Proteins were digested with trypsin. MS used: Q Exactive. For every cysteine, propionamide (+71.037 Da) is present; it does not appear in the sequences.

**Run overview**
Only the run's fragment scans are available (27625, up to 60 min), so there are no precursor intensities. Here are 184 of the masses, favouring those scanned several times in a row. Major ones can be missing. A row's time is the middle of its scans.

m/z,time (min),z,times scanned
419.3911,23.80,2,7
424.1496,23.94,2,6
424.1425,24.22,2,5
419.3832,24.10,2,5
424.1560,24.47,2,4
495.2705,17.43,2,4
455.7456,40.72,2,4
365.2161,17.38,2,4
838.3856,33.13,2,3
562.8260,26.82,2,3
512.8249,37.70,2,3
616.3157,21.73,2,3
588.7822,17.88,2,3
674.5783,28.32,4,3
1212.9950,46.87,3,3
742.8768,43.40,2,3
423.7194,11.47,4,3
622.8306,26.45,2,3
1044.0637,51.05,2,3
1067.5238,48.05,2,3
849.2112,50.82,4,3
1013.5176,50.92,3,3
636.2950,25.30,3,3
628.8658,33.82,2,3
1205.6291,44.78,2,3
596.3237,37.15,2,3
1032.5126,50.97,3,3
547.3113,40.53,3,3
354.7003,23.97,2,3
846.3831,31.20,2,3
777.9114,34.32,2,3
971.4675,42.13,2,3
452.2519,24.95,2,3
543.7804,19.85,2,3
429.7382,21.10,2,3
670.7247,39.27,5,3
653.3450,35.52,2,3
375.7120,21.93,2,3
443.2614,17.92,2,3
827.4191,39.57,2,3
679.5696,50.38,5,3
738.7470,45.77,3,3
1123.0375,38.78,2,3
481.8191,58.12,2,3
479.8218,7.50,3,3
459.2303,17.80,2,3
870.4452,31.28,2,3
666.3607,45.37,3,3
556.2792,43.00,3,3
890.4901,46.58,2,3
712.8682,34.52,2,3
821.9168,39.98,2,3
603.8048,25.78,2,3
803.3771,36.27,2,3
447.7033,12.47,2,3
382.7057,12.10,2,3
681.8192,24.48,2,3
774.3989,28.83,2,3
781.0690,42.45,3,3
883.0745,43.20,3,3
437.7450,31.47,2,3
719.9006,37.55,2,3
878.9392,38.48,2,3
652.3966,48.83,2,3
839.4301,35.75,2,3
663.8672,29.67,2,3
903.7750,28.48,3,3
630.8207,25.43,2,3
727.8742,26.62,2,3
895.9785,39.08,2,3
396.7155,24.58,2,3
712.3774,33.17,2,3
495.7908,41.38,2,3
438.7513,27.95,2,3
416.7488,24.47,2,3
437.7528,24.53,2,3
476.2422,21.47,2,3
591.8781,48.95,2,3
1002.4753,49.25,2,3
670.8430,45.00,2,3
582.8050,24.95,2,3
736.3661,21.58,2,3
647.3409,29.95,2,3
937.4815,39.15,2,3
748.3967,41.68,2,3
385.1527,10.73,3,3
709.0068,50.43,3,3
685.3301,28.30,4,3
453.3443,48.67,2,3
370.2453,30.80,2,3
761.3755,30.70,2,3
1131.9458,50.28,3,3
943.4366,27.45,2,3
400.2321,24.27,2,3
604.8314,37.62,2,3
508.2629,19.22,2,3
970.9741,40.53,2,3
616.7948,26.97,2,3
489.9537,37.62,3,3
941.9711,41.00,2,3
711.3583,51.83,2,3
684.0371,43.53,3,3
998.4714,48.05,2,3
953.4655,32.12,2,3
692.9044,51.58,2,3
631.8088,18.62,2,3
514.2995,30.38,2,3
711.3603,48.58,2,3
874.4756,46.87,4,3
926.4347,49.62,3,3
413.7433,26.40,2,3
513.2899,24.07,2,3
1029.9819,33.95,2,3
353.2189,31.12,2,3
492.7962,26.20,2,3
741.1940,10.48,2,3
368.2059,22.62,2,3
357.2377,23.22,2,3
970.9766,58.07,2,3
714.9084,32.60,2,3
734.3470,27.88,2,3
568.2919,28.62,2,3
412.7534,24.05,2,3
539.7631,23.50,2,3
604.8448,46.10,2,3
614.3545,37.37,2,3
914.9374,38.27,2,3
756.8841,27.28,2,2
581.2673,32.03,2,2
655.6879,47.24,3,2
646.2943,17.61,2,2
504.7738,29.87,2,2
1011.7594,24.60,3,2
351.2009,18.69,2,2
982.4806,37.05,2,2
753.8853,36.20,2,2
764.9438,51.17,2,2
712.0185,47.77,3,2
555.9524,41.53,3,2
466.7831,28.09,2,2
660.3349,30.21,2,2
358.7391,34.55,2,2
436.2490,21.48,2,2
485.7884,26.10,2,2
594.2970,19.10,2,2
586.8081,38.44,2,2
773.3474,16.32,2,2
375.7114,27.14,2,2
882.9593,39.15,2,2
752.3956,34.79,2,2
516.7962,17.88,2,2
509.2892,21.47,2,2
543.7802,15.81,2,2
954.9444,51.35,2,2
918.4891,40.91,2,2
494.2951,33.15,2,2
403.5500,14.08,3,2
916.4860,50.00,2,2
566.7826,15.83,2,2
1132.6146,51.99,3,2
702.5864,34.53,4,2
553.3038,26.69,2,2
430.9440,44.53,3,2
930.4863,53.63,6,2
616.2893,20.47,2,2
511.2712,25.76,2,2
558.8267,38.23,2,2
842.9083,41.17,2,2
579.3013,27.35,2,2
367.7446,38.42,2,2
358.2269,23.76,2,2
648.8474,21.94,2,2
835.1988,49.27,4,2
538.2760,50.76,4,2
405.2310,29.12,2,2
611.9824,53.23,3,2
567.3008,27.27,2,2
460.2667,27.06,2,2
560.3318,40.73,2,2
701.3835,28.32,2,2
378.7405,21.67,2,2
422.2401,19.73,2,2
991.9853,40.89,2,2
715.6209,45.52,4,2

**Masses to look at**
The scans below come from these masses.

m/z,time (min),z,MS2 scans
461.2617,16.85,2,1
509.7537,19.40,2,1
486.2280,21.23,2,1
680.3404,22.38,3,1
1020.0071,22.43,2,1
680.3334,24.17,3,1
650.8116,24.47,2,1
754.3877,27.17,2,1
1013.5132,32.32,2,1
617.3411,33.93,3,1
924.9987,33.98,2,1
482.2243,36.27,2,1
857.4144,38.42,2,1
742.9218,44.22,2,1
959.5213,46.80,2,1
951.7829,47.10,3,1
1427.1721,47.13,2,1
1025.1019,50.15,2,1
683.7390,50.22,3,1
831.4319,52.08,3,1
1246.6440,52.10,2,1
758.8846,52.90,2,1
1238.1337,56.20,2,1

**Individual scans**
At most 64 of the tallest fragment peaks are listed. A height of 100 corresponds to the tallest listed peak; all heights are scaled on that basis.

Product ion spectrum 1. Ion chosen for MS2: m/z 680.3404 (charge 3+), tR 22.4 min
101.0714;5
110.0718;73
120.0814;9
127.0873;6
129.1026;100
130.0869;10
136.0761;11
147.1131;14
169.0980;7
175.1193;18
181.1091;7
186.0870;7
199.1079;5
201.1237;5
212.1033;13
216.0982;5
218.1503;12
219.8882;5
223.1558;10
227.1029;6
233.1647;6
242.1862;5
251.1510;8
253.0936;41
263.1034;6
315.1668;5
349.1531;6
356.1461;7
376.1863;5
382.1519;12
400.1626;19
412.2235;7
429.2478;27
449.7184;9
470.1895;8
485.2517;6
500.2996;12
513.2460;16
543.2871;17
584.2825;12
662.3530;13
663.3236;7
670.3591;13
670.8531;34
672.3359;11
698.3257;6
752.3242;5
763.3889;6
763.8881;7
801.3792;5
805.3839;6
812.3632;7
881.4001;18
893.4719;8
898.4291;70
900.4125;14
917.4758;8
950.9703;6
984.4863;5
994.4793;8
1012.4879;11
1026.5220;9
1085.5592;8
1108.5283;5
Marked peaks: 147.1131 y1 | 218.1503 y2 | 429.2478 y4 | 543.2871 y5 | 672.3359 y6 | 801.3792 y7 | 898.4291 y8 | 449.7184 y8(2+) | 1026.5220 y9 | 670.8531 y13(2+) | 763.3889 y15(2+) | 893.4719 y17(2+) | 950.9703 y18(2+) | 253.0936 b2 | 400.1626 b3 | 513.2460 b4 | 584.2825 b5 | 698.3257 b6 | 812.3632 b8 | 1012.4879 b10 | 805.3839 b15(2+) | 129.1026 y1-H2O | 130.0869 y1-NH3 | 201.1237 y2-NH3 | 315.1668 y3-NH3 | 412.2235 y4-NH3 | 382.1519 b3-H2O | 881.4001 b9-H2O | 994.4793 b10-H2O | 485.2517 a4 | 984.4863 a10 | 186.0870 int. AN | 199.1079 int. PE-CO | 212.1033 int. NP | 227.1029 int. PE | 242.1862 int. LK | 263.1034 int. DF | 356.1461 int. PEE | 376.1863 int. DFI | 470.1895 int. PEEN | 110.0718 imm. H | 120.0814 imm. F | 763.8881 y15(2+) 13C
Top candidate: HDFIANGGSLKPEENPNAK at M+1 (confident)

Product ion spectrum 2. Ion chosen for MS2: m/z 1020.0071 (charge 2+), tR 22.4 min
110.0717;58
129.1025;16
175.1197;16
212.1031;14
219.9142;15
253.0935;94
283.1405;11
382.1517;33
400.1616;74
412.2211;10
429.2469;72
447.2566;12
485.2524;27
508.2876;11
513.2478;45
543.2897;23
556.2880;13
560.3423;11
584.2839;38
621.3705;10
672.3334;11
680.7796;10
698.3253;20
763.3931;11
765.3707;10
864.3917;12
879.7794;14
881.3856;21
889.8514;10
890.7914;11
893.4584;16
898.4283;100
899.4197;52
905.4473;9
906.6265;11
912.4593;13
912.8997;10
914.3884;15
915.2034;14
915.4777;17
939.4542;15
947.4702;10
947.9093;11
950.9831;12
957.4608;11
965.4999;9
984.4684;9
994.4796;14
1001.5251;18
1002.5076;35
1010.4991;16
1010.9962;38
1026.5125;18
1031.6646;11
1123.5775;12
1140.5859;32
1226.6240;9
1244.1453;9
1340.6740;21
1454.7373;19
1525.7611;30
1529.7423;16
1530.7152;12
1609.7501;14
Marked peaks: 429.2469 y4 | 543.2897 y5 | 672.3334 y6 | 898.4283 y8 | 1026.5125 y9 | 1226.6240 y11 | 1340.6740 y13 | 1454.7373 y14 | 1525.7611 y15 | 763.3931 y15(2+) | 893.4584 y17(2+) | 950.9831 y18(2+) | 253.0935 b2 | 400.1616 b3 | 513.2478 b4 | 584.2839 b5 | 698.3253 b6 | 1140.5859 b11 | 1609.7501 b15 | 129.1025 y1-H2O | 412.2211 y4-NH3 | 382.1517 b3-H2O | 881.3856 b9-H2O | 994.4796 b10-H2O | 485.2524 a4 | 556.2880 a5 | 1010.4991 parent-H2O(2+) | 1010.9962 parent-NH3(2+) | 212.1031 int. NP | 283.1405 int. PNA | 110.0717 imm. H
Top candidate: HDFIANGGSLKPEENPNAK at M+1 (confident)

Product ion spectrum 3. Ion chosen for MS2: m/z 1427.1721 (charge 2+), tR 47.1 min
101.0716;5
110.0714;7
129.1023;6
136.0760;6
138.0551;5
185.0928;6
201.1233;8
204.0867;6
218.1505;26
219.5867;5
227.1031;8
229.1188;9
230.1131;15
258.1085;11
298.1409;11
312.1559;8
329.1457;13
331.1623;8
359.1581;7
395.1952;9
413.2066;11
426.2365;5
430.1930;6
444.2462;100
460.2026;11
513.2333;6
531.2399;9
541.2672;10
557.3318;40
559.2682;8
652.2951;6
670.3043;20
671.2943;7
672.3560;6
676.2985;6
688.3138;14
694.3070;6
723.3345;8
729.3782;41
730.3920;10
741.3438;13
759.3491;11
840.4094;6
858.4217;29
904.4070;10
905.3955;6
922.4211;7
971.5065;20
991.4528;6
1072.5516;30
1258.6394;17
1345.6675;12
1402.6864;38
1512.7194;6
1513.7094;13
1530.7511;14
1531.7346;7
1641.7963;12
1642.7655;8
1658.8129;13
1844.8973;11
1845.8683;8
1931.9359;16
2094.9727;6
Marked peaks: 218.1505 y2 | 444.2462 y4 | 557.3318 y5 | 672.3560 y6 | 729.3782 y7 | 858.4217 y8 | 971.5065 y9 | 1072.5516 y10 | 1258.6394 y11 | 1345.6675 y12 | 1402.6864 y13 | 1530.7511 y14 | 1658.8129 y15 | 1844.8973 y16 | 1931.9359 y17 | 2094.9727 y18 | 229.1188 b2 | 559.2682 b5 | 688.3138 b6 | 759.3491 b7 | 922.4211 b8 | 129.1023 y1-H2O | 426.2365 y4-H2O | 840.4094 y8-H2O | 1512.7194 y14-H2O | 1513.7094 y14-NH3 | 1641.7963 y15-NH3 | 312.1559 b3-H2O | 413.2066 b4-H2O | 541.2672 b5-H2O | 670.3043 b6-H2O | 671.2943 b6-NH3 | 741.3438 b7-H2O | 904.4070 b8-H2O | 905.3955 b8-NH3 | 991.4528 b9-H2O | 201.1233 a2 | 227.1031 int. PE | 230.1131 int. TQ | 258.1085 int. QE | 298.1409 int. PEA | 329.1457 int. QEA | 331.1623 int. TTQ | 359.1581 int. TQE | 430.1930 int. TQEA | 460.2026 int. TTQE | 101.0716 imm. Q | 136.0760 imm. Y
Top candidate: EVTTQEAYSWQQGSWTLEGDLPEAK (confident)

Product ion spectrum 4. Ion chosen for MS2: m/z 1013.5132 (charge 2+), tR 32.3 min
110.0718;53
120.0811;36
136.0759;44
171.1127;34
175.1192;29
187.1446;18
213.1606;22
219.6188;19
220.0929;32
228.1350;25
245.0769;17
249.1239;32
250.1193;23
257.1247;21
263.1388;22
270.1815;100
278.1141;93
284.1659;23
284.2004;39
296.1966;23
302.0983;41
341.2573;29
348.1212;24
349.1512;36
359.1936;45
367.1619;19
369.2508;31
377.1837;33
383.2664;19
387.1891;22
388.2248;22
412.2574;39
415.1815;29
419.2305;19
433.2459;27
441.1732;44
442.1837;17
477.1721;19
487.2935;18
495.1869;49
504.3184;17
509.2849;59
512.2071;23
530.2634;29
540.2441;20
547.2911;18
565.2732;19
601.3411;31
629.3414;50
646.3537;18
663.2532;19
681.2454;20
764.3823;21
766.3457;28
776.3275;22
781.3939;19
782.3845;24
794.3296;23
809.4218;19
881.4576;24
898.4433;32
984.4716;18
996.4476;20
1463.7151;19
Marked peaks: no assignments
Top candidate: no confident match

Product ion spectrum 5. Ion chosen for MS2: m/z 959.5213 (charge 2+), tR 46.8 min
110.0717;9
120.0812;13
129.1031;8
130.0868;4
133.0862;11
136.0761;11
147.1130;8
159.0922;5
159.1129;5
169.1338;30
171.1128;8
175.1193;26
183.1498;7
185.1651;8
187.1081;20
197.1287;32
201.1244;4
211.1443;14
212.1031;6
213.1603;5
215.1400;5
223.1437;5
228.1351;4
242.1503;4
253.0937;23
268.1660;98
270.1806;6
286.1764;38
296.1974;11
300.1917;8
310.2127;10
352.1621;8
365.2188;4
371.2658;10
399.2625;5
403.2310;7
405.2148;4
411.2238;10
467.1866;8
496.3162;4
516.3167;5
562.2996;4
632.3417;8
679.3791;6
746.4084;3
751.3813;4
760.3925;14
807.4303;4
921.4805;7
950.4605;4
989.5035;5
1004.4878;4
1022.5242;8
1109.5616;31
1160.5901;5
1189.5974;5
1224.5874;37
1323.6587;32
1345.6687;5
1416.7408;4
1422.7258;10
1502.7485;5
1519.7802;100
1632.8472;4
Marked peaks: 175.1193 y1 | 403.2310 y3 | 516.3167 y4 | 679.3791 y5 | 807.4303 y6 | 921.4805 y7 | 1022.5242 y8 | 1109.5616 y9 | 1224.5874 y10 | 1323.6587 y11 | 1422.7258 y12 | 1519.7802 y13 | 760.3925 y13(2+) | 187.1081 b2 | 286.1764 b3 | 399.2625 b4 | 496.3162 b5 | 1502.7485 y13-NH3 | 751.3813 y13-H2O(2+) | 268.1660 b3-H2O | 159.1129 a2 | 371.2658 a4 | 169.1338 int. PV-CO | 183.1498 int. LP-CO | 185.1651 int. VL-CO | 197.1287 int. PV | 211.1443 int. LP | 213.1603 int. VL | 296.1974 int. PVV | 300.1917 int. SVL | 310.2127 int. VLP | 405.2148 int. QYL | 411.2238 int. PVVD | 136.0761 imm. Y
Top candidate: VSVLPVVDSTNQYLLDR (confident)

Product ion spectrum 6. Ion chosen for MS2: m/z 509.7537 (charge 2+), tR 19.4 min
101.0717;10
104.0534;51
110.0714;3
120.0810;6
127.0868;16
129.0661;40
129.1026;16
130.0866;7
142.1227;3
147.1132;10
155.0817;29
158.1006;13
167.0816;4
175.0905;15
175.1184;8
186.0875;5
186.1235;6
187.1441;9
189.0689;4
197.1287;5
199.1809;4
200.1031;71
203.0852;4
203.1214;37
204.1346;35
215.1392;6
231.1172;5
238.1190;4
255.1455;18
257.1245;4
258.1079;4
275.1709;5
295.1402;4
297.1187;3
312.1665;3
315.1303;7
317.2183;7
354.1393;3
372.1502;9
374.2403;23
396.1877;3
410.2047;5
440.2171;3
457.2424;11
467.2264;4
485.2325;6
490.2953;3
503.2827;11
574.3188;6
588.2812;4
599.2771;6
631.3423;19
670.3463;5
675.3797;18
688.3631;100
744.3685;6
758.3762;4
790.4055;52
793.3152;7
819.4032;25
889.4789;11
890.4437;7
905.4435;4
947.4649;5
Marked peaks: 147.1132 y1 | 204.1346 y2 | 317.2183 y3 | 374.2403 y4 | 503.2827 y5 | 574.3188 y6 | 631.3423 y7 | 688.3631 y8 | 819.4032 y9 | 410.2047 y9(2+) | 890.4437 y10 | 947.4649 y11 | 129.0661 b2 | 200.1031 b3 | 129.1026 y1-H2O | 130.0866 y1-NH3 | 186.1235 y2-H2O | 670.3463 y8-H2O | 101.0717 a2 | 175.0905 int. AM-CO | 186.0875 int. GGA | 189.0689 int. MG | 203.0852 int. AM | 258.1079 int. GAE | 315.1303 int. GGAE | 104.0534 imm. M
Top candidate: AGAMGGAEGIGK (confident)

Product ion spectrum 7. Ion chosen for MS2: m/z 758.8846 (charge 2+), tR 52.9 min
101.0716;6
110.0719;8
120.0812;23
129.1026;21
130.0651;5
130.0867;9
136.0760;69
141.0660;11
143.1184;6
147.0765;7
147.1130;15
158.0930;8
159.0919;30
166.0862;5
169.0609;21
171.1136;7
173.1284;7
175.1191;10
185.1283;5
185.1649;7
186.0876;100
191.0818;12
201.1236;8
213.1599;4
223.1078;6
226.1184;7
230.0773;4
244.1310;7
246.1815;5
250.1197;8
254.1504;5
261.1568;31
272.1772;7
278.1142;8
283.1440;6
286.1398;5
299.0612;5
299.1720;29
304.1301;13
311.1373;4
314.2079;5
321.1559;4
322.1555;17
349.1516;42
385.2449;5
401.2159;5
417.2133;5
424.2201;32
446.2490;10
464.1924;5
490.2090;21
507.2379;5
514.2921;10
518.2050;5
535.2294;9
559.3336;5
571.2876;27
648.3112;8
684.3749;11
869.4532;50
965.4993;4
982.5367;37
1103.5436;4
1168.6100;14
Marked peaks: 147.1130 y1 | 261.1568 y2 | 424.2201 y3 | 571.2876 y4 | 684.3749 y5 | 869.4532 y7 | 982.5367 y8 | 1168.6100 y9 | 186.0876 b2 | 349.1516 b3 | 535.2294 b4 | 648.3112 b5 | 129.1026 y1-H2O | 130.0867 y1-NH3 | 244.1310 y2-NH3 | 169.0609 b2-NH3 | 518.2050 b4-NH3 | 158.0930 a2 | 321.1559 a3 | 507.2379 a4 | 143.1184 int. LG-CO | 171.1136 int. LG | 250.1197 int. NY-CO | 278.1142 int. NY | 283.1440 int. FY-CO | 299.1720 int. LGQ | 311.1373 int. FY | 464.1924 int. NYW | 101.0716 imm. Q | 120.0812 imm. F | 136.0760 imm. Y | 159.0919 imm. W
Top candidate: ANYWLGQLFYNK (confident)

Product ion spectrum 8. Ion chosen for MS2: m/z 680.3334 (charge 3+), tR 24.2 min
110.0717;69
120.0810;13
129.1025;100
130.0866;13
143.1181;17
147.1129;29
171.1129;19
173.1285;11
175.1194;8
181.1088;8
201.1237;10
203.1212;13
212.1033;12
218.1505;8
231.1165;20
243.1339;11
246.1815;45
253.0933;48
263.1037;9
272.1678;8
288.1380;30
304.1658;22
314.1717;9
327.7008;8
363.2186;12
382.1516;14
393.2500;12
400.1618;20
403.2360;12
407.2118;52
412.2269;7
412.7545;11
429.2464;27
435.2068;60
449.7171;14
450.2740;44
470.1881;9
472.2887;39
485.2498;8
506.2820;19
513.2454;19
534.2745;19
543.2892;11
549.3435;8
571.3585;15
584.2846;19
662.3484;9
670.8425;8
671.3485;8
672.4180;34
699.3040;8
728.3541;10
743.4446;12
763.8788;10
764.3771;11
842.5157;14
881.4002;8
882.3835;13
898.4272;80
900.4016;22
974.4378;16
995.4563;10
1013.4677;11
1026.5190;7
Marked peaks: 147.1129 y1 | 218.1505 y2 | 429.2464 y4 | 543.2892 y5 | 898.4272 y8 | 449.7171 y8(2+) | 1026.5190 y9 | 670.8425 y13(2+) | 728.3541 y14(2+) | 763.8788 y15(2+) | 253.0933 b2 | 400.1618 b3 | 513.2454 b4 | 584.2846 b5 | 699.3040 b6 | 1013.4677 b10 | 129.1025 y1-H2O | 130.0866 y1-NH3 | 201.1237 y2-NH3 | 881.4002 y8-NH3 | 382.1516 b3-H2O | 882.3835 b9-H2O | 995.4563 b10-H2O | 485.2498 a4 | 470.1881 int. PEEN | 110.0717 imm. H | 120.0810 imm. F | 671.3485 y13(2+) 13C | 764.3771 y15(2+) 13C
Top candidate: HDFIAN[Deamidated]GGSLKPEENPNAK (confident)

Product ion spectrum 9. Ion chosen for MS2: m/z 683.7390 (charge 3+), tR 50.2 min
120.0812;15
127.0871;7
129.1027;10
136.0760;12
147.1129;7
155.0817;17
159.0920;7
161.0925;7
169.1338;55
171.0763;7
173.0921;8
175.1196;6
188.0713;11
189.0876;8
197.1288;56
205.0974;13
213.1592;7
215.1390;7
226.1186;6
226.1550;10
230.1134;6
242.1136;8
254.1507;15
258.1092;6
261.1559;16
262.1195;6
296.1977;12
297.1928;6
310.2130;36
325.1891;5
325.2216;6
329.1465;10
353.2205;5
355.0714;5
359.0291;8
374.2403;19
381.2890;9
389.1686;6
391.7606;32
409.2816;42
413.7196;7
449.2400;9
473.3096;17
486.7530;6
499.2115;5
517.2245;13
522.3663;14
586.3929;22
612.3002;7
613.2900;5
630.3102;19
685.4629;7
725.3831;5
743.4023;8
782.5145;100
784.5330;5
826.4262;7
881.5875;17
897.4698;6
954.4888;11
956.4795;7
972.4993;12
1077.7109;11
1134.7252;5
Marked peaks: 147.1129 y1 | 261.1559 y2 | 374.2403 y3 | 473.3096 y4 | 586.3929 y5 | 685.4629 y6 | 782.5145 y7 | 391.7606 y7(2+) | 881.5875 y8 | 1077.7109 y10 | 1134.7252 y11 | 189.0876 b2 | 389.1686 b4 | 517.2245 b5 | 630.3102 b6 | 743.4023 b7 | 972.4993 b10 | 129.1027 y1-H2O | 171.0763 b2-H2O | 242.1136 b3-H2O | 499.2115 b5-H2O | 612.3002 b6-H2O | 613.2900 b6-NH3 | 725.3831 b7-H2O | 826.4262 b8-H2O | 897.4698 b9-H2O | 954.4888 b10-H2O | 161.0925 a2 | 127.0871 int. GP-CO | 155.0817 int. GP | 169.1338 int. PV-CO | 173.0921 int. TA | 197.1288 int. PV | 213.1592 int. VI | 215.1390 int. LT | 226.1186 int. AGP | 230.1134 int. TAG | 254.1507 int. GPV | 258.1092 int. EQ | 296.1977 int. PVV | 310.2130 int. PVI | 325.1891 int. AGPV | 329.1465 int. AEQ | 353.2205 int. GPVV | 409.2816 int. VPVI | 522.3663 int. PVIVI
Top candidate: TSAEQILTAGPVVPVIVINK (confident)

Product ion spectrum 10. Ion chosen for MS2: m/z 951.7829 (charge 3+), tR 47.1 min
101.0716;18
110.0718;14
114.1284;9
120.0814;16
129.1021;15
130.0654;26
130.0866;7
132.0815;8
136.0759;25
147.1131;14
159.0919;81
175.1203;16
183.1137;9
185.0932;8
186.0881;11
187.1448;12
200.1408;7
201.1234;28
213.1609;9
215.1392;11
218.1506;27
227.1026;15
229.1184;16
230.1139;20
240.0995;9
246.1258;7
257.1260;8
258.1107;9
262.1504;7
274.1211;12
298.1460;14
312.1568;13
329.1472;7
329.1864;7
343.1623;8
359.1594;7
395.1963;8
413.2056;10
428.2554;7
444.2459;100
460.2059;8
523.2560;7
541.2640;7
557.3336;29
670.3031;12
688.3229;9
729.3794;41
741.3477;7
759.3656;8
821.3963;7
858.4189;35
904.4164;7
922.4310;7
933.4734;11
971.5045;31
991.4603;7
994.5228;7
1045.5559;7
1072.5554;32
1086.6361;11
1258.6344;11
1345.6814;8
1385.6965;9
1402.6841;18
The same neutral mass as scan 3, at another charge and at about the same time. The peaks in common include scan 3's y5, y7, y8, y9, y10, y11, y12 and y13.
Marked peaks: 147.1131 y1 | 218.1506 y2 | 444.2459 y4 | 557.3336 y5 | 729.3794 y7 | 858.4189 y8 | 971.5045 y9 | 1072.5554 y10 | 1258.6344 y11 | 1345.6814 y12 | 1402.6841 y13 | 229.1184 b2 | 688.3229 b6 | 922.4310 b8 | 129.1021 y1-H2O | 130.0866 y1-NH3 | 200.1408 y2-H2O | 329.1864 y3-H2O | 821.3963 y15-NH3(2+) | 312.1568 b3-H2O | 413.2056 b4-H2O | 541.2640 b5-H2O | 670.3031 b6-H2O | 741.3477 b7-H2O | 904.4164 b8-H2O | 201.1234 a2 | 186.0881 int. QG | 187.1448 int. TL-CO | 215.1392 int. TL | 227.1026 int. PE | 230.1139 int. TQ | 240.0995 int. QE-H2O | 246.1258 int. SW-CO | 257.1260 int. QQ | 258.1107 int. QE | 274.1211 int. SW | 329.1472 int. QEA | 359.1594 int. TQE | 460.2059 int. TTQE | 101.0716 imm. Q | 136.0759 imm. Y | 159.0919 imm. W
Top candidate: EVTTQEAYSWQQGSWTLEGDLPEAK (confident)

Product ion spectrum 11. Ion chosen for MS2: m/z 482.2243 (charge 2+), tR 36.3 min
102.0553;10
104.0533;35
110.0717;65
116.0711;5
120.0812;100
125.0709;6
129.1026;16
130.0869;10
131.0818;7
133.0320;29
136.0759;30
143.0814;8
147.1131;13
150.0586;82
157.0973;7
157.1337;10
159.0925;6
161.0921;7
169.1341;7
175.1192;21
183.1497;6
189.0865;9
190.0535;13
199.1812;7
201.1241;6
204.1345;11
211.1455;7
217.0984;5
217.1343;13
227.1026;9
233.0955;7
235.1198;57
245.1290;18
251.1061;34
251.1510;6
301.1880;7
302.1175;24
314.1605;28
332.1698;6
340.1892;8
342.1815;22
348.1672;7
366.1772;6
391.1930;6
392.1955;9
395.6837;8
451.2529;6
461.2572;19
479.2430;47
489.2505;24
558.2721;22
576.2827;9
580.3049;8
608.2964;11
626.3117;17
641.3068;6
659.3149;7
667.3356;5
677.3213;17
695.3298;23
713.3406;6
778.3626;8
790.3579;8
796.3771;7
Marked peaks: 150.0586 y1 | 251.1061 y2 | 235.1198 b2 | 332.1698 b3 | 479.2430 b4 | 626.3117 b5 | 713.3406 b6 | 233.0955 y2-H2O | 314.1605 b3-H2O | 608.2964 b5-H2O | 695.3298 b6-H2O | 348.1672 b6-H2O(2+) | 796.3771 b7-H2O | 161.0921 int. ST-CO | 189.0865 int. ST | 217.1343 int. PF-CO | 245.1290 int. PF | 342.1815 int. PPF | 392.1955 int. PFF | 489.2505 int. PPFF | 576.2827 int. PPFFS | 104.0533 imm. M | 110.0717 imm. H | 120.0812 imm. F
Top candidate: HPPFFSTM (confident)

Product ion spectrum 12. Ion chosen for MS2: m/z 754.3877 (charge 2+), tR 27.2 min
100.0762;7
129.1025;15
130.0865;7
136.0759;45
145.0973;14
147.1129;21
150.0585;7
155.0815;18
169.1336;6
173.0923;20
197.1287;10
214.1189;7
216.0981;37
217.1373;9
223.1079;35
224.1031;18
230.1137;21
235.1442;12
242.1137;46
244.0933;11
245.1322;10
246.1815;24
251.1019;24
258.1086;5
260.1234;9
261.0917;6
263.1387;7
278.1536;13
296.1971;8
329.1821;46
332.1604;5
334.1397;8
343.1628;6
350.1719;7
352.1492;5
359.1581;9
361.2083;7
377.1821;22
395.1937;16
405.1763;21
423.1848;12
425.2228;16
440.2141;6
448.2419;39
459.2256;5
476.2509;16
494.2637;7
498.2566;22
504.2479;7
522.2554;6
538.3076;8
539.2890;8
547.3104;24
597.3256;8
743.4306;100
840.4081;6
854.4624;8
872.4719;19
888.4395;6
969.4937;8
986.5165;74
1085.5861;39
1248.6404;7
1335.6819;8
Marked peaks: 147.1129 y1 | 246.1815 y2 | 361.2083 y3 | 448.2419 y4 | 547.3104 y5 | 743.4306 y7 | 872.4719 y8 | 986.5165 y9 | 1085.5861 y10 | 1248.6404 y11 | 1335.6819 y12 | 173.0923 b2 | 260.1234 b3 | 423.1848 b4 | 522.2554 b5 | 129.1025 y1-H2O | 130.0865 y1-NH3 | 854.4624 y8-H2O | 969.4937 y9-NH3 | 155.0815 b2-H2O | 242.1137 b3-H2O | 405.1763 b4-H2O | 504.2479 b5-H2O | 145.0973 a2 | 395.1937 a4 | 494.2637 a5 | 169.1336 int. PV-CO | 197.1287 int. PV | 214.1189 int. VN | 216.0981 int. NE-CO | 223.1079 int. SY-CO | 235.1442 int. YV-CO | 244.0933 int. NE | 251.1019 int. SY | 263.1387 int. YV | 296.1971 int. PVV | 332.1604 int. SYV-H2O | 334.1397 int. TSY-H2O | 343.1628 int. VNE | 350.1719 int. SYV | 352.1492 int. TSY | 377.1821 int. YVN | 440.2141 int. VNEP | 498.2566 int. PVVSD | 597.3256 int. PVVSDV | 136.0759 imm. Y
Top candidate: ATSYVNEPVVSDVK (confident)

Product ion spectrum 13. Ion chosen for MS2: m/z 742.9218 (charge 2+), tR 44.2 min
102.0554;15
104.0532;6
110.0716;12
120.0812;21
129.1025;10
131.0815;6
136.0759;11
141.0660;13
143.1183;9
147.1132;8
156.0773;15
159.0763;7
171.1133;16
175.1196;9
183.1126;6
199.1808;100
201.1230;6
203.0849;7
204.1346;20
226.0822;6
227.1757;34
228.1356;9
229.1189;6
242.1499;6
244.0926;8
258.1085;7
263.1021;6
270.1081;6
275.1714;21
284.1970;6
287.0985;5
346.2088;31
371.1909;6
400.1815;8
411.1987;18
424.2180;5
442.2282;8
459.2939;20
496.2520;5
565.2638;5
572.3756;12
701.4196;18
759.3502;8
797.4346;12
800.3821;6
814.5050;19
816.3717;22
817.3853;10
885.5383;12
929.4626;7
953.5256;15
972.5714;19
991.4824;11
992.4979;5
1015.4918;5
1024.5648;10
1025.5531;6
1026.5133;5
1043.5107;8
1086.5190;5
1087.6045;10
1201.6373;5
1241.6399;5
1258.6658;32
Marked peaks: 147.1132 y1 | 204.1346 y2 | 275.1714 y3 | 346.2088 y4 | 459.2939 y5 | 572.3756 y6 | 701.4196 y7 | 814.5050 y8 | 885.5383 y9 | 972.5714 y10 | 1087.6045 y11 | 1201.6373 y12 | 1258.6658 y13 | 227.1757 b2 | 284.1970 b3 | 129.1025 y1-H2O | 1241.6399 y13-NH3 | 199.1808 a2 | 131.0815 int. SA-CO | 141.0660 int. SA-H2O | 143.1183 int. LG-CO | 159.0763 int. SA | 171.1133 int. LG | 287.0985 int. GND | 400.1815 int. LGND | 102.0554 imm. E
Top candidate: LLGNDSALEIIAAGK (confident)

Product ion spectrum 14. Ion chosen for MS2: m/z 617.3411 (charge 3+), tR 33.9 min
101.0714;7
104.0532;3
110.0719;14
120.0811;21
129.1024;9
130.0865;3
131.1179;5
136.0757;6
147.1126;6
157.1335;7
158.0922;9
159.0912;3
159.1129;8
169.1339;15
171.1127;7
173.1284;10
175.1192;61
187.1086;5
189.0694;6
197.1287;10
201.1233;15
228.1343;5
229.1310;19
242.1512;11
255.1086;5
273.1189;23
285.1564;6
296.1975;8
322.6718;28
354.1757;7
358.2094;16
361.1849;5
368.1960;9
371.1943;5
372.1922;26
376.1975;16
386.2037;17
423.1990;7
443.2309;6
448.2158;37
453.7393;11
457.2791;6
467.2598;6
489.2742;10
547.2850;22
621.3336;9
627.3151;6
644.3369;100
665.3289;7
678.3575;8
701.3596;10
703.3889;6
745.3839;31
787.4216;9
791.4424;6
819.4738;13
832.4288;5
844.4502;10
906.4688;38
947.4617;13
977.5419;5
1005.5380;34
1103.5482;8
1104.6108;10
Marked peaks: 175.1192 y1 | 361.1849 y3 | 448.2158 y4 | 547.2850 y5 | 644.3369 y6 | 322.6718 y6(2+) | 745.3839 y7 | 844.4502 y8 | 242.1512 b2 | 371.1943 b3 | 621.3336 b5 | 678.3575 b6 | 791.4424 b7 | 906.4688 b8 | 453.7393 b8(2+) | 1005.5380 b9 | 1104.6108 b10 | 158.0922 y1-NH3 | 273.1189 y2-NH3 | 627.3151 y6-NH3 | 977.5419 a9 | 159.1129 int. VS-CO | 169.1339 int. PV-CO | 171.1127 int. GI | 173.1284 int. VT-CO | 187.1086 int. VS | 197.1287 int. PV | 201.1233 int. VT | 423.1990 int. HGID | 101.0714 imm. Q | 110.0719 imm. H
Top candidate: LQELHGIDVVTPVSADR at M+1 (fairly confident)

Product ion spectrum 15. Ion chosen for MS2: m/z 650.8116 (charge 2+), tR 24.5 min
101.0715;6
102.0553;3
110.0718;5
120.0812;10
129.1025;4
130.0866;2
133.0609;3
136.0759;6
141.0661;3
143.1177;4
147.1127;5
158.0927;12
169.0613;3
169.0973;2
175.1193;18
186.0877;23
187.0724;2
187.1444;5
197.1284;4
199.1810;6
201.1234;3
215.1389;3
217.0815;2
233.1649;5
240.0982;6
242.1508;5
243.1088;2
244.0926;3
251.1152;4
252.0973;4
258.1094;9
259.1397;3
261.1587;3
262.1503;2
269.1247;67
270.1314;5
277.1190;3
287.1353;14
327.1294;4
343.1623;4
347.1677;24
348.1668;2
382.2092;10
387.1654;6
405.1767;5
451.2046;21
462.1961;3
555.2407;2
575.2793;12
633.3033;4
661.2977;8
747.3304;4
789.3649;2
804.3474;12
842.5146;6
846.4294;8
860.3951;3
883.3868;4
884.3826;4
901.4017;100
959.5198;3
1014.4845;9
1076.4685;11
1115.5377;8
Marked peaks: 175.1193 y1 | 347.1677 y3 | 462.1961 y4 | 575.2793 y5 | 747.3304 y7 | 804.3474 y8 | 901.4017 y9 | 451.2046 y9(2+) | 1014.4845 y10 | 1115.5377 y11 | 186.0877 b2 | 287.1353 b3 | 883.3868 y9-H2O | 884.3826 y9-NH3 | 169.0613 b2-NH3 | 269.1247 b3-H2O | 382.2092 b4-H2O | 158.0927 a2 | 259.1397 a3 | 187.1444 int. TL-CO | 197.1284 int. TL-H2O | 215.1389 int. TL | 327.1294 int. PGGD | 343.1623 int. GGDI | 555.2407 int. PGGDID
Top candidate: NATLPGGDIDGDR (confident)

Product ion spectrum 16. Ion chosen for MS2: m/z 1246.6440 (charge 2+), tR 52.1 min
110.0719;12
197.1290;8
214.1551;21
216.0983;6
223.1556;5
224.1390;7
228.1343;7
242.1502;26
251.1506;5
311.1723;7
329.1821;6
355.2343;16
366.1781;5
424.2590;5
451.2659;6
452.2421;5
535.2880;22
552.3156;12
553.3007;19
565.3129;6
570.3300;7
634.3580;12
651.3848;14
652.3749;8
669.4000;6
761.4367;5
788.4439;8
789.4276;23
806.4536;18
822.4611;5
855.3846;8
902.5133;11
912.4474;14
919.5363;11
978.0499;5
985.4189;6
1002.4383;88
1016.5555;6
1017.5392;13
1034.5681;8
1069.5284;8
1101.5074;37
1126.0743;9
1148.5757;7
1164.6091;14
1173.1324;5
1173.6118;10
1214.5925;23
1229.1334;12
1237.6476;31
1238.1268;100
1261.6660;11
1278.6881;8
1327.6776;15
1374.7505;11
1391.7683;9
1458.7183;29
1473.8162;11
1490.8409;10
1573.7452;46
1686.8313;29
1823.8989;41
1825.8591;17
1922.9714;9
Marked peaks: 1002.4383 y8 | 1101.5074 y9 | 1214.5925 y10 | 1327.6776 y11 | 1458.7183 y12 | 1573.7452 y13 | 1686.8313 y14 | 1823.8989 y15 | 912.4474 y15(2+) | 1922.9714 y16 | 1069.5284 y18(2+) | 1126.0743 y19(2+) | 242.1502 b2 | 355.2343 b3 | 570.3300 b5 | 669.4000 b6 | 806.4536 b7 | 919.5363 b8 | 1034.5681 b9 | 1278.6881 b11 | 1391.7683 b12 | 1490.8409 b13 | 985.4189 y8-NH3 | 1173.6118 y20-H2O(2+) | 224.1390 b2-H2O | 451.2659 b4-H2O | 552.3156 b5-H2O | 553.3007 b5-NH3 | 651.3848 b6-H2O | 652.3749 b6-NH3 | 788.4439 b7-H2O | 789.4276 b7-NH3 | 902.5133 b8-NH3 | 1016.5555 b9-H2O | 1017.5392 b9-NH3 | 1148.5757 b10-NH3 | 1261.6660 b11-NH3 | 1374.7505 b12-NH3 | 1473.8162 b13-NH3 | 978.0499 b17-NH3(2+) | 1164.6091 b20-NH3(2+) | 214.1551 a2 | 1237.6476 parent-H2O(2+) | 1238.1268 parent-NH3(2+) | 197.1290 int. VP | 216.0983 int. NT | 223.1556 int. HI-CO | 228.1343 int. IN | 251.1506 int. HI | 311.1723 int. INT-H2O | 329.1821 int. INT | 366.1781 int. HID | 110.0719 imm. H
Top candidate: QLINTVHIDMLIVPLRDEEDE (confident)

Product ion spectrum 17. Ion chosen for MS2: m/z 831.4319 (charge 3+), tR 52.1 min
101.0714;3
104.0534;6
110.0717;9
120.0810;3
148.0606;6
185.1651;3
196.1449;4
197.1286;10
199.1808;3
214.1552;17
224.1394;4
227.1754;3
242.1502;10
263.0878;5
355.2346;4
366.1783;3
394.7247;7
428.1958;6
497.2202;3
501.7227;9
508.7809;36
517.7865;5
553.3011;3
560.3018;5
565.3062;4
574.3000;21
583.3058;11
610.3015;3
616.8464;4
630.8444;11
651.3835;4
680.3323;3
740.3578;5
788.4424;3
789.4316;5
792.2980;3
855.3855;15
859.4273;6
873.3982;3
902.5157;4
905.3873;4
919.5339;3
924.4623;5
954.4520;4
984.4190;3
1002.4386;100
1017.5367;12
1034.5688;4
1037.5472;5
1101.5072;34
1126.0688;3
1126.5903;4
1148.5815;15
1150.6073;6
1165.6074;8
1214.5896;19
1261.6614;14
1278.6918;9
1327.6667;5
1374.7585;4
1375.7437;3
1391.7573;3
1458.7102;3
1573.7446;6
Same neutral mass as scan 16, in a different charge state and at about the same time. The peaks in common include that scan's b11, y8, y9, y10, y11, y12, y13 and y19(2+).
Marked peaks: 148.0606 y1 | 263.0878 y2 | 792.2980 y6 | 905.3873 y7 | 1002.4386 y8 | 501.7227 y8(2+) | 1101.5072 y9 | 1214.5896 y10 | 1327.6667 y11 | 1458.7102 y12 | 1573.7446 y13 | 1126.0688 y19(2+) | 242.1502 b2 | 355.2346 b3 | 919.5339 b8 | 1034.5688 b9 | 517.7865 b9(2+) | 1165.6074 b10 | 583.3058 b10(2+) | 1278.6918 b11 | 984.4190 y8-H2O | 224.1394 b2-H2O | 553.3011 b5-NH3 | 651.3835 b6-H2O | 788.4424 b7-H2O | 789.4316 b7-NH3 | 394.7247 b7-H2O(2+) | 902.5157 b8-NH3 | 1017.5367 b9-NH3 | 508.7809 b9-H2O(2+) | 1148.5815 b10-NH3 | 574.3000 b10-H2O(2+) | 1261.6614 b11-NH3 | 630.8444 b11-H2O(2+) | 1374.7585 b12-NH3 | 101.0714 a1 | 214.1552 a2 | 197.1286 int. VP | 199.1808 int. LI-CO | 227.1754 int. LI | 366.1783 int. HID | 497.2202 int. HIDM | 740.3578 int. PLRDEE | 104.0534 imm. M | 110.0717 imm. H
Top candidate: QLINTVHIDMLIVPLRDEEDE (confident)

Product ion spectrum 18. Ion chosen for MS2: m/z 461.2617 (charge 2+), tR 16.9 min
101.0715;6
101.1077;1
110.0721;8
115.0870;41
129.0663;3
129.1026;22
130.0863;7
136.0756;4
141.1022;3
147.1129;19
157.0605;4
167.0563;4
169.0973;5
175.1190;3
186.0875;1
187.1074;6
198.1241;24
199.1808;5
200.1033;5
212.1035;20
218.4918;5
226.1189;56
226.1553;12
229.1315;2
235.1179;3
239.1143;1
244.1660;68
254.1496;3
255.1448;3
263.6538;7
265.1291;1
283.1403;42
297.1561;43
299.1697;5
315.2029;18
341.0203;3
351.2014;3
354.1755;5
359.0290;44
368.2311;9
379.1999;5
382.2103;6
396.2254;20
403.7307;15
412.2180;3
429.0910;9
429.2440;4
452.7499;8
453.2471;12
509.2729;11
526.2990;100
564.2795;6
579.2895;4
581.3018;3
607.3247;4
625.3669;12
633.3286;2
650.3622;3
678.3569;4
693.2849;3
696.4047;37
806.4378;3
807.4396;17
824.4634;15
Marked peaks: 147.1129 y1 | 244.1660 y2 | 315.2029 y3 | 429.2440 y4 | 526.2990 y5 | 263.6538 y5(2+) | 625.3669 y6 | 696.4047 y7 | 824.4634 y8 | 226.1189 b2 | 297.1561 b3 | 396.2254 b4 | 607.3247 b6 | 678.3569 b7 | 129.1026 y1-H2O | 130.0863 y1-NH3 | 226.1553 y2-H2O | 412.2180 y4-NH3 | 509.2729 y5-NH3 | 807.4396 y8-NH3 | 379.1999 b4-NH3 | 198.1241 a2 | 368.2311 a4 | 650.3622 a7 | 452.7499 parent-NH3(2+) | 141.1022 int. AP-CO | 169.0973 int. AP | 186.0875 int. NA | 200.1033 int. QA | 212.1035 int. PN | 283.1403 int. PNA | 299.1697 int. QAV | 382.2103 int. AVPN | 101.0715 imm. Q | 101.1077 imm. K
Top candidate: PQAVPNAPK (confident)

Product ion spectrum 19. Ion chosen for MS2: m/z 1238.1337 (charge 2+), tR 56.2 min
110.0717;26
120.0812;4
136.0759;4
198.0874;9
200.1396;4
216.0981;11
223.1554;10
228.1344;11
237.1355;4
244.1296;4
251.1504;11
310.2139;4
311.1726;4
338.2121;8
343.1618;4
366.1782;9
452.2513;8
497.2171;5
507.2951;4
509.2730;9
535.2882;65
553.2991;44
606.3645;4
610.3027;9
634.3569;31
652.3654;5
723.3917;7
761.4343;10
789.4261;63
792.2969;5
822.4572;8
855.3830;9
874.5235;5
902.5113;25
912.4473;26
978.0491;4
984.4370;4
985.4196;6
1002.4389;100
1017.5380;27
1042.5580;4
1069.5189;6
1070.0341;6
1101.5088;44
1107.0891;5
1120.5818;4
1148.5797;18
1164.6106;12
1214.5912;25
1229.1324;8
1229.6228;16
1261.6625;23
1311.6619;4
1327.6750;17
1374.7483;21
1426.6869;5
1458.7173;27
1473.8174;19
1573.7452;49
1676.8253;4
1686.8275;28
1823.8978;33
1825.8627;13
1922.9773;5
Relative to scan 16, this peptide measures about 17.02 Da lighter. Recurring here: that scan's y10, y11, y12, y13, y14, y15, y15(2+) and y18(2+). Shifted by that mass: that scan's b3 to 338.2121, b5 to 553.2991, b6 to 652.3654, b7 to 789.4261, b8 to 902.5113.
Marked peaks: 792.2969 y6 | 1002.4389 y8 | 1101.5088 y9 | 1214.5912 y10 | 1327.6750 y11 | 1458.7173 y12 | 1573.7452 y13 | 1686.8275 y14 | 1823.8978 y15 | 912.4473 y15(2+) | 1069.5189 y18(2+) | 338.2121 b3 | 452.2513 b4 | 553.2991 b5 | 652.3654 b6 | 789.4261 b7 | 902.5113 b8 | 1017.5380 b9 | 1148.5797 b10 | 1261.6625 b11 | 1374.7483 b12 | 1473.8174 b13 | 978.0491 b17(2+) | 1042.5580 b18(2+) | 1107.0891 b19(2+) | 1164.6106 b20(2+) | 984.4370 y8-H2O | 985.4196 y8-NH3 | 535.2882 b5-H2O | 634.3569 b6-H2O | 310.2139 a3 | 761.4343 a7 | 1120.5818 a10 | 1229.1324 parent-H2O(2+) | 1229.6228 parent-NH3(2+) | 198.0874 int. NT-H2O | 200.1396 int. IN-CO | 216.0981 int. NT | 223.1554 int. HI-CO | 228.1344 int. IN | 237.1355 int. VH | 251.1504 int. HI | 366.1782 int. HID | 497.2171 int. HIDM | 110.0717 imm. H
Top candidate: [Gln->pyro-Glu]-QLINTVHIDMLIVPLRDEEDE (confident)

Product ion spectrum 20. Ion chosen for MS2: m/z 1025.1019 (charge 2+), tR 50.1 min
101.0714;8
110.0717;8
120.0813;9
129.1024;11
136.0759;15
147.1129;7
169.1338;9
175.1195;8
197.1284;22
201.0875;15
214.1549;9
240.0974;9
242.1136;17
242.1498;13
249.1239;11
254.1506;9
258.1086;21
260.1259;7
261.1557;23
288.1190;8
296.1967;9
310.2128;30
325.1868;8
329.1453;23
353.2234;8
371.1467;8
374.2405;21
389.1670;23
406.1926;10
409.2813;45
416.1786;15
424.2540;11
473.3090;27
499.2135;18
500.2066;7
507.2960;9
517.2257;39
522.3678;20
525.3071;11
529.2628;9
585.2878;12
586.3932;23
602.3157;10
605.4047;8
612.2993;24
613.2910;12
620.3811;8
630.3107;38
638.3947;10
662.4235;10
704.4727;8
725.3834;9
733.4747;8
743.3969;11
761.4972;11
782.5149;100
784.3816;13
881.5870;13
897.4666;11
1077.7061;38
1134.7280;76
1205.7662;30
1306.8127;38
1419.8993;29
The same neutral mass as scan 9, in a different charge state and at about the same time. Shared peaks include that scan's y2, y3, y4, y5, y7, y8, y10 and y11.
Marked peaks: 147.1129 y1 | 261.1557 y2 | 374.2405 y3 | 473.3090 y4 | 586.3932 y5 | 782.5149 y7 | 881.5870 y8 | 1077.7061 y10 | 1134.7280 y11 | 1205.7662 y12 | 1306.8127 y13 | 1419.8993 y14 | 260.1259 b3 | 389.1670 b4 | 517.2257 b5 | 630.3107 b6 | 743.3969 b7 | 129.1024 y1-H2O | 242.1136 b3-H2O | 499.2135 b5-H2O | 612.2993 b6-H2O | 725.3834 b7-H2O | 897.4666 b9-H2O | 602.3157 a6 | 169.1338 int. PV-CO | 197.1284 int. PV | 201.0875 int. AE | 214.1549 int. QI-CO | 240.0974 int. EQ-H2O | 242.1498 int. QI | 254.1506 int. GPV | 258.1086 int. EQ | 288.1190 int. SAE | 296.1967 int. PVV | 310.2128 int. PVI | 325.1868 int. AGPV | 329.1453 int. AEQ | 409.2813 int. VPVI | 416.1786 int. SAEQ | 522.3678 int. PVIVI | 605.4047 int. PVVPVI | 101.0714 imm. Q
Top candidate: TSAEQILTAGPVVPVIVINK (confident)

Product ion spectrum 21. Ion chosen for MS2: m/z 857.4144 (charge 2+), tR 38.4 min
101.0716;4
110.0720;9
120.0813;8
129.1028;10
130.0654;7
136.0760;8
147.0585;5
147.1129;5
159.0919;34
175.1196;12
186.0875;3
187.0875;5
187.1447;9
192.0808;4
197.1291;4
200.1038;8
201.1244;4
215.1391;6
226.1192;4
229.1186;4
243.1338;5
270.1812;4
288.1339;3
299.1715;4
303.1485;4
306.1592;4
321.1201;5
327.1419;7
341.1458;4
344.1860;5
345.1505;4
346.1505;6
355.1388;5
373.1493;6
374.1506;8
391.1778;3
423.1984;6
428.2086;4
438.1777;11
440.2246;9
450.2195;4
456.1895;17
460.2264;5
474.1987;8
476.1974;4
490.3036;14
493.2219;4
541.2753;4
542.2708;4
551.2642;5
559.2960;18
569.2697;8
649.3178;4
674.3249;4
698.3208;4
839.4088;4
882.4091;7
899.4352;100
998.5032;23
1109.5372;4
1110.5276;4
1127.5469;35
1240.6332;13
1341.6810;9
Marked peaks: 175.1196 y1 | 460.2264 y4 | 559.2960 y5 | 674.3249 y6 | 899.4352 y8 | 450.2195 y8(2+) | 998.5032 y9 | 1127.5469 y10 | 1240.6332 y11 | 1341.6810 y12 | 373.1493 b3 | 474.1987 b4 | 542.2708 y5-NH3 | 882.4091 y8-NH3 | 1109.5372 y10-H2O | 1110.5276 y10-NH3 | 355.1388 b3-H2O | 456.1895 b4-H2O | 569.2697 b5-H2O | 698.3208 b6-H2O | 187.1447 int. TI-CO | 197.1291 int. VP | 201.1244 int. EV-CO | 215.1391 int. TI | 226.1192 int. PQ | 229.1186 int. EV | 243.1338 int. IE | 288.1339 int. WT | 341.1458 int. PQD | 101.0716 imm. Q | 159.0919 imm. W
Top candidate: EGWTIEVPQDVNGNR (confident)

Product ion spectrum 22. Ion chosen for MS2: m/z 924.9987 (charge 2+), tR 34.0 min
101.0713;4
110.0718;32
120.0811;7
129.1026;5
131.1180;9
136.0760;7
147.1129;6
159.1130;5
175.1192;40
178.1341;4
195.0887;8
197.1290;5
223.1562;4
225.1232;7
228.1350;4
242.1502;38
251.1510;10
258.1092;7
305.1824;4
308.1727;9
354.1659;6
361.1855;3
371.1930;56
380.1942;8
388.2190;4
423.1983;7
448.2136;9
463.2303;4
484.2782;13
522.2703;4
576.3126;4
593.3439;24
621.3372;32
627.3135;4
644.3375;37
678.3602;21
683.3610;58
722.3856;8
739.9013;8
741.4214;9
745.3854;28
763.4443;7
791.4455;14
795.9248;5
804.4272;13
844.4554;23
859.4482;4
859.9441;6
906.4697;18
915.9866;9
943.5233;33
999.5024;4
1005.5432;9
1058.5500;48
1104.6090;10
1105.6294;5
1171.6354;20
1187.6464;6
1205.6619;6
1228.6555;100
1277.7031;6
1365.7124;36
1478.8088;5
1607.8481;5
Marked peaks: 175.1192 y1 | 361.1855 y3 | 448.2136 y4 | 644.3375 y6 | 745.3854 y7 | 844.4554 y8 | 943.5233 y9 | 1058.5500 y10 | 1171.6354 y11 | 1228.6555 y12 | 1365.7124 y13 | 683.3610 y13(2+) | 1478.8088 y14 | 739.9013 y14(2+) | 1607.8481 y15 | 804.4272 y15(2+) | 242.1502 b2 | 371.1930 b3 | 484.2782 b4 | 621.3372 b5 | 678.3602 b6 | 791.4455 b7 | 906.4697 b8 | 1005.5432 b9 | 1104.6090 b10 | 1205.6619 b11 | 627.3135 y6-NH3 | 859.4482 y16-H2O(2+) | 859.9441 y16-NH3(2+) | 225.1232 b2-NH3 | 354.1659 b3-NH3 | 1187.6464 b11-H2O | 593.3439 a5 | 763.4443 a7 | 915.9866 parent-H2O(2+) | 195.0887 int. HG | 197.1290 int. PV | 223.1562 int. LH-CO | 251.1510 int. LH | 258.1092 int. QE | 308.1727 int. LHG | 380.1942 int. ELH | 423.1983 int. HGID | 101.0713 imm. Q | 110.0718 imm. H
Top candidate: LQELHGIDVVTPVSADR (confident)

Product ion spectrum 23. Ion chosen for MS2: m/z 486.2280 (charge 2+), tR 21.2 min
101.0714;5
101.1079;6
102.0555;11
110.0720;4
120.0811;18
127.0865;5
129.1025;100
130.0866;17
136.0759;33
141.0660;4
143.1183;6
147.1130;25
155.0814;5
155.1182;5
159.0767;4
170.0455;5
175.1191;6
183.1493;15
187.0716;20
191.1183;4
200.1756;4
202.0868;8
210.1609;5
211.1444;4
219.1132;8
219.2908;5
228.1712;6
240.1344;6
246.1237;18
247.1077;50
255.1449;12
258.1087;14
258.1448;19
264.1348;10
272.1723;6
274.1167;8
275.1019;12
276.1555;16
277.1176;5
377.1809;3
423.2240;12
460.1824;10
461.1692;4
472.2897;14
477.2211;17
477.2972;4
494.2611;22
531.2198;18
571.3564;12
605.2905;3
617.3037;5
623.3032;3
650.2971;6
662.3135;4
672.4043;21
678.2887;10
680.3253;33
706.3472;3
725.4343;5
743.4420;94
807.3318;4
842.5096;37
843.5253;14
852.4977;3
Marked peaks: 147.1130 y1 | 276.1555 y2 | 423.2240 y3 | 494.2611 y4 | 623.3032 y5 | 680.3253 y6 | 129.1025 y1-H2O | 130.0866 y1-NH3 | 258.1448 y2-H2O | 605.2905 y5-H2O | 662.3135 y6-H2O | 274.1167 b2-H2O | 275.1019 b2-NH3 | 460.1824 b4-H2O | 461.1692 b4-NH3 | 531.2198 b5-H2O | 678.2887 b6-H2O | 807.3318 b7-H2O | 101.0714 a1 | 264.1348 a2 | 477.2211 parent-H2O(2+) | 258.1087 int. GEA | 101.1079 imm. K | 102.0555 imm. E | 120.0811 imm. F | 136.0759 imm. Y
Top candidate: QYGEAFEK (confident)

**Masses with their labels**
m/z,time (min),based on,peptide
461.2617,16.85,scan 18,PQAVPNAPK
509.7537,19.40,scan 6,AGAMGGAEGIGK
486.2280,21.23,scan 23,QYGEAFEK
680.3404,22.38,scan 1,HDFIANGGSLKPEENPNAK at M+1
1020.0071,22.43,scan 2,HDFIANGGSLKPEENPNAK at M+1
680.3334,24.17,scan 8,HDFIAN[Deamidated]GGSLKPEENPNAK
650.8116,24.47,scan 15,NATLPGGDIDGDR
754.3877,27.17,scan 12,ATSYVNEPVVSDVK
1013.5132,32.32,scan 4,unknown
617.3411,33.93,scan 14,LQELHGIDVVTPVSADR at M+1
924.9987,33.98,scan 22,LQELHGIDVVTPVSADR
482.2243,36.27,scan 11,HPPFFSTM
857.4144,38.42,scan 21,EGWTIEVPQDVNGNR
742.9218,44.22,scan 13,LLGNDSALEIIAAGK
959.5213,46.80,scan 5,VSVLPVVDSTNQYLLDR
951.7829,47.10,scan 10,EVTTQEAYSWQQGSWTLEGDLPEAK
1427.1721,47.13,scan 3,EVTTQEAYSWQQGSWTLEGDLPEAK
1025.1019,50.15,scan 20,TSAEQILTAGPVVPVIVINK
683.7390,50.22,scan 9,TSAEQILTAGPVVPVIVINK
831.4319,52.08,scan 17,QLINTVHIDMLIVPLRDEEDE
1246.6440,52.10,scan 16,QLINTVHIDMLIVPLRDEEDE
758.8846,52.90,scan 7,ANYWLGQLFYNK
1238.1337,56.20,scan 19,[Gln->pyro-Glu]-QLINTVHIDMLIVPLRDEEDE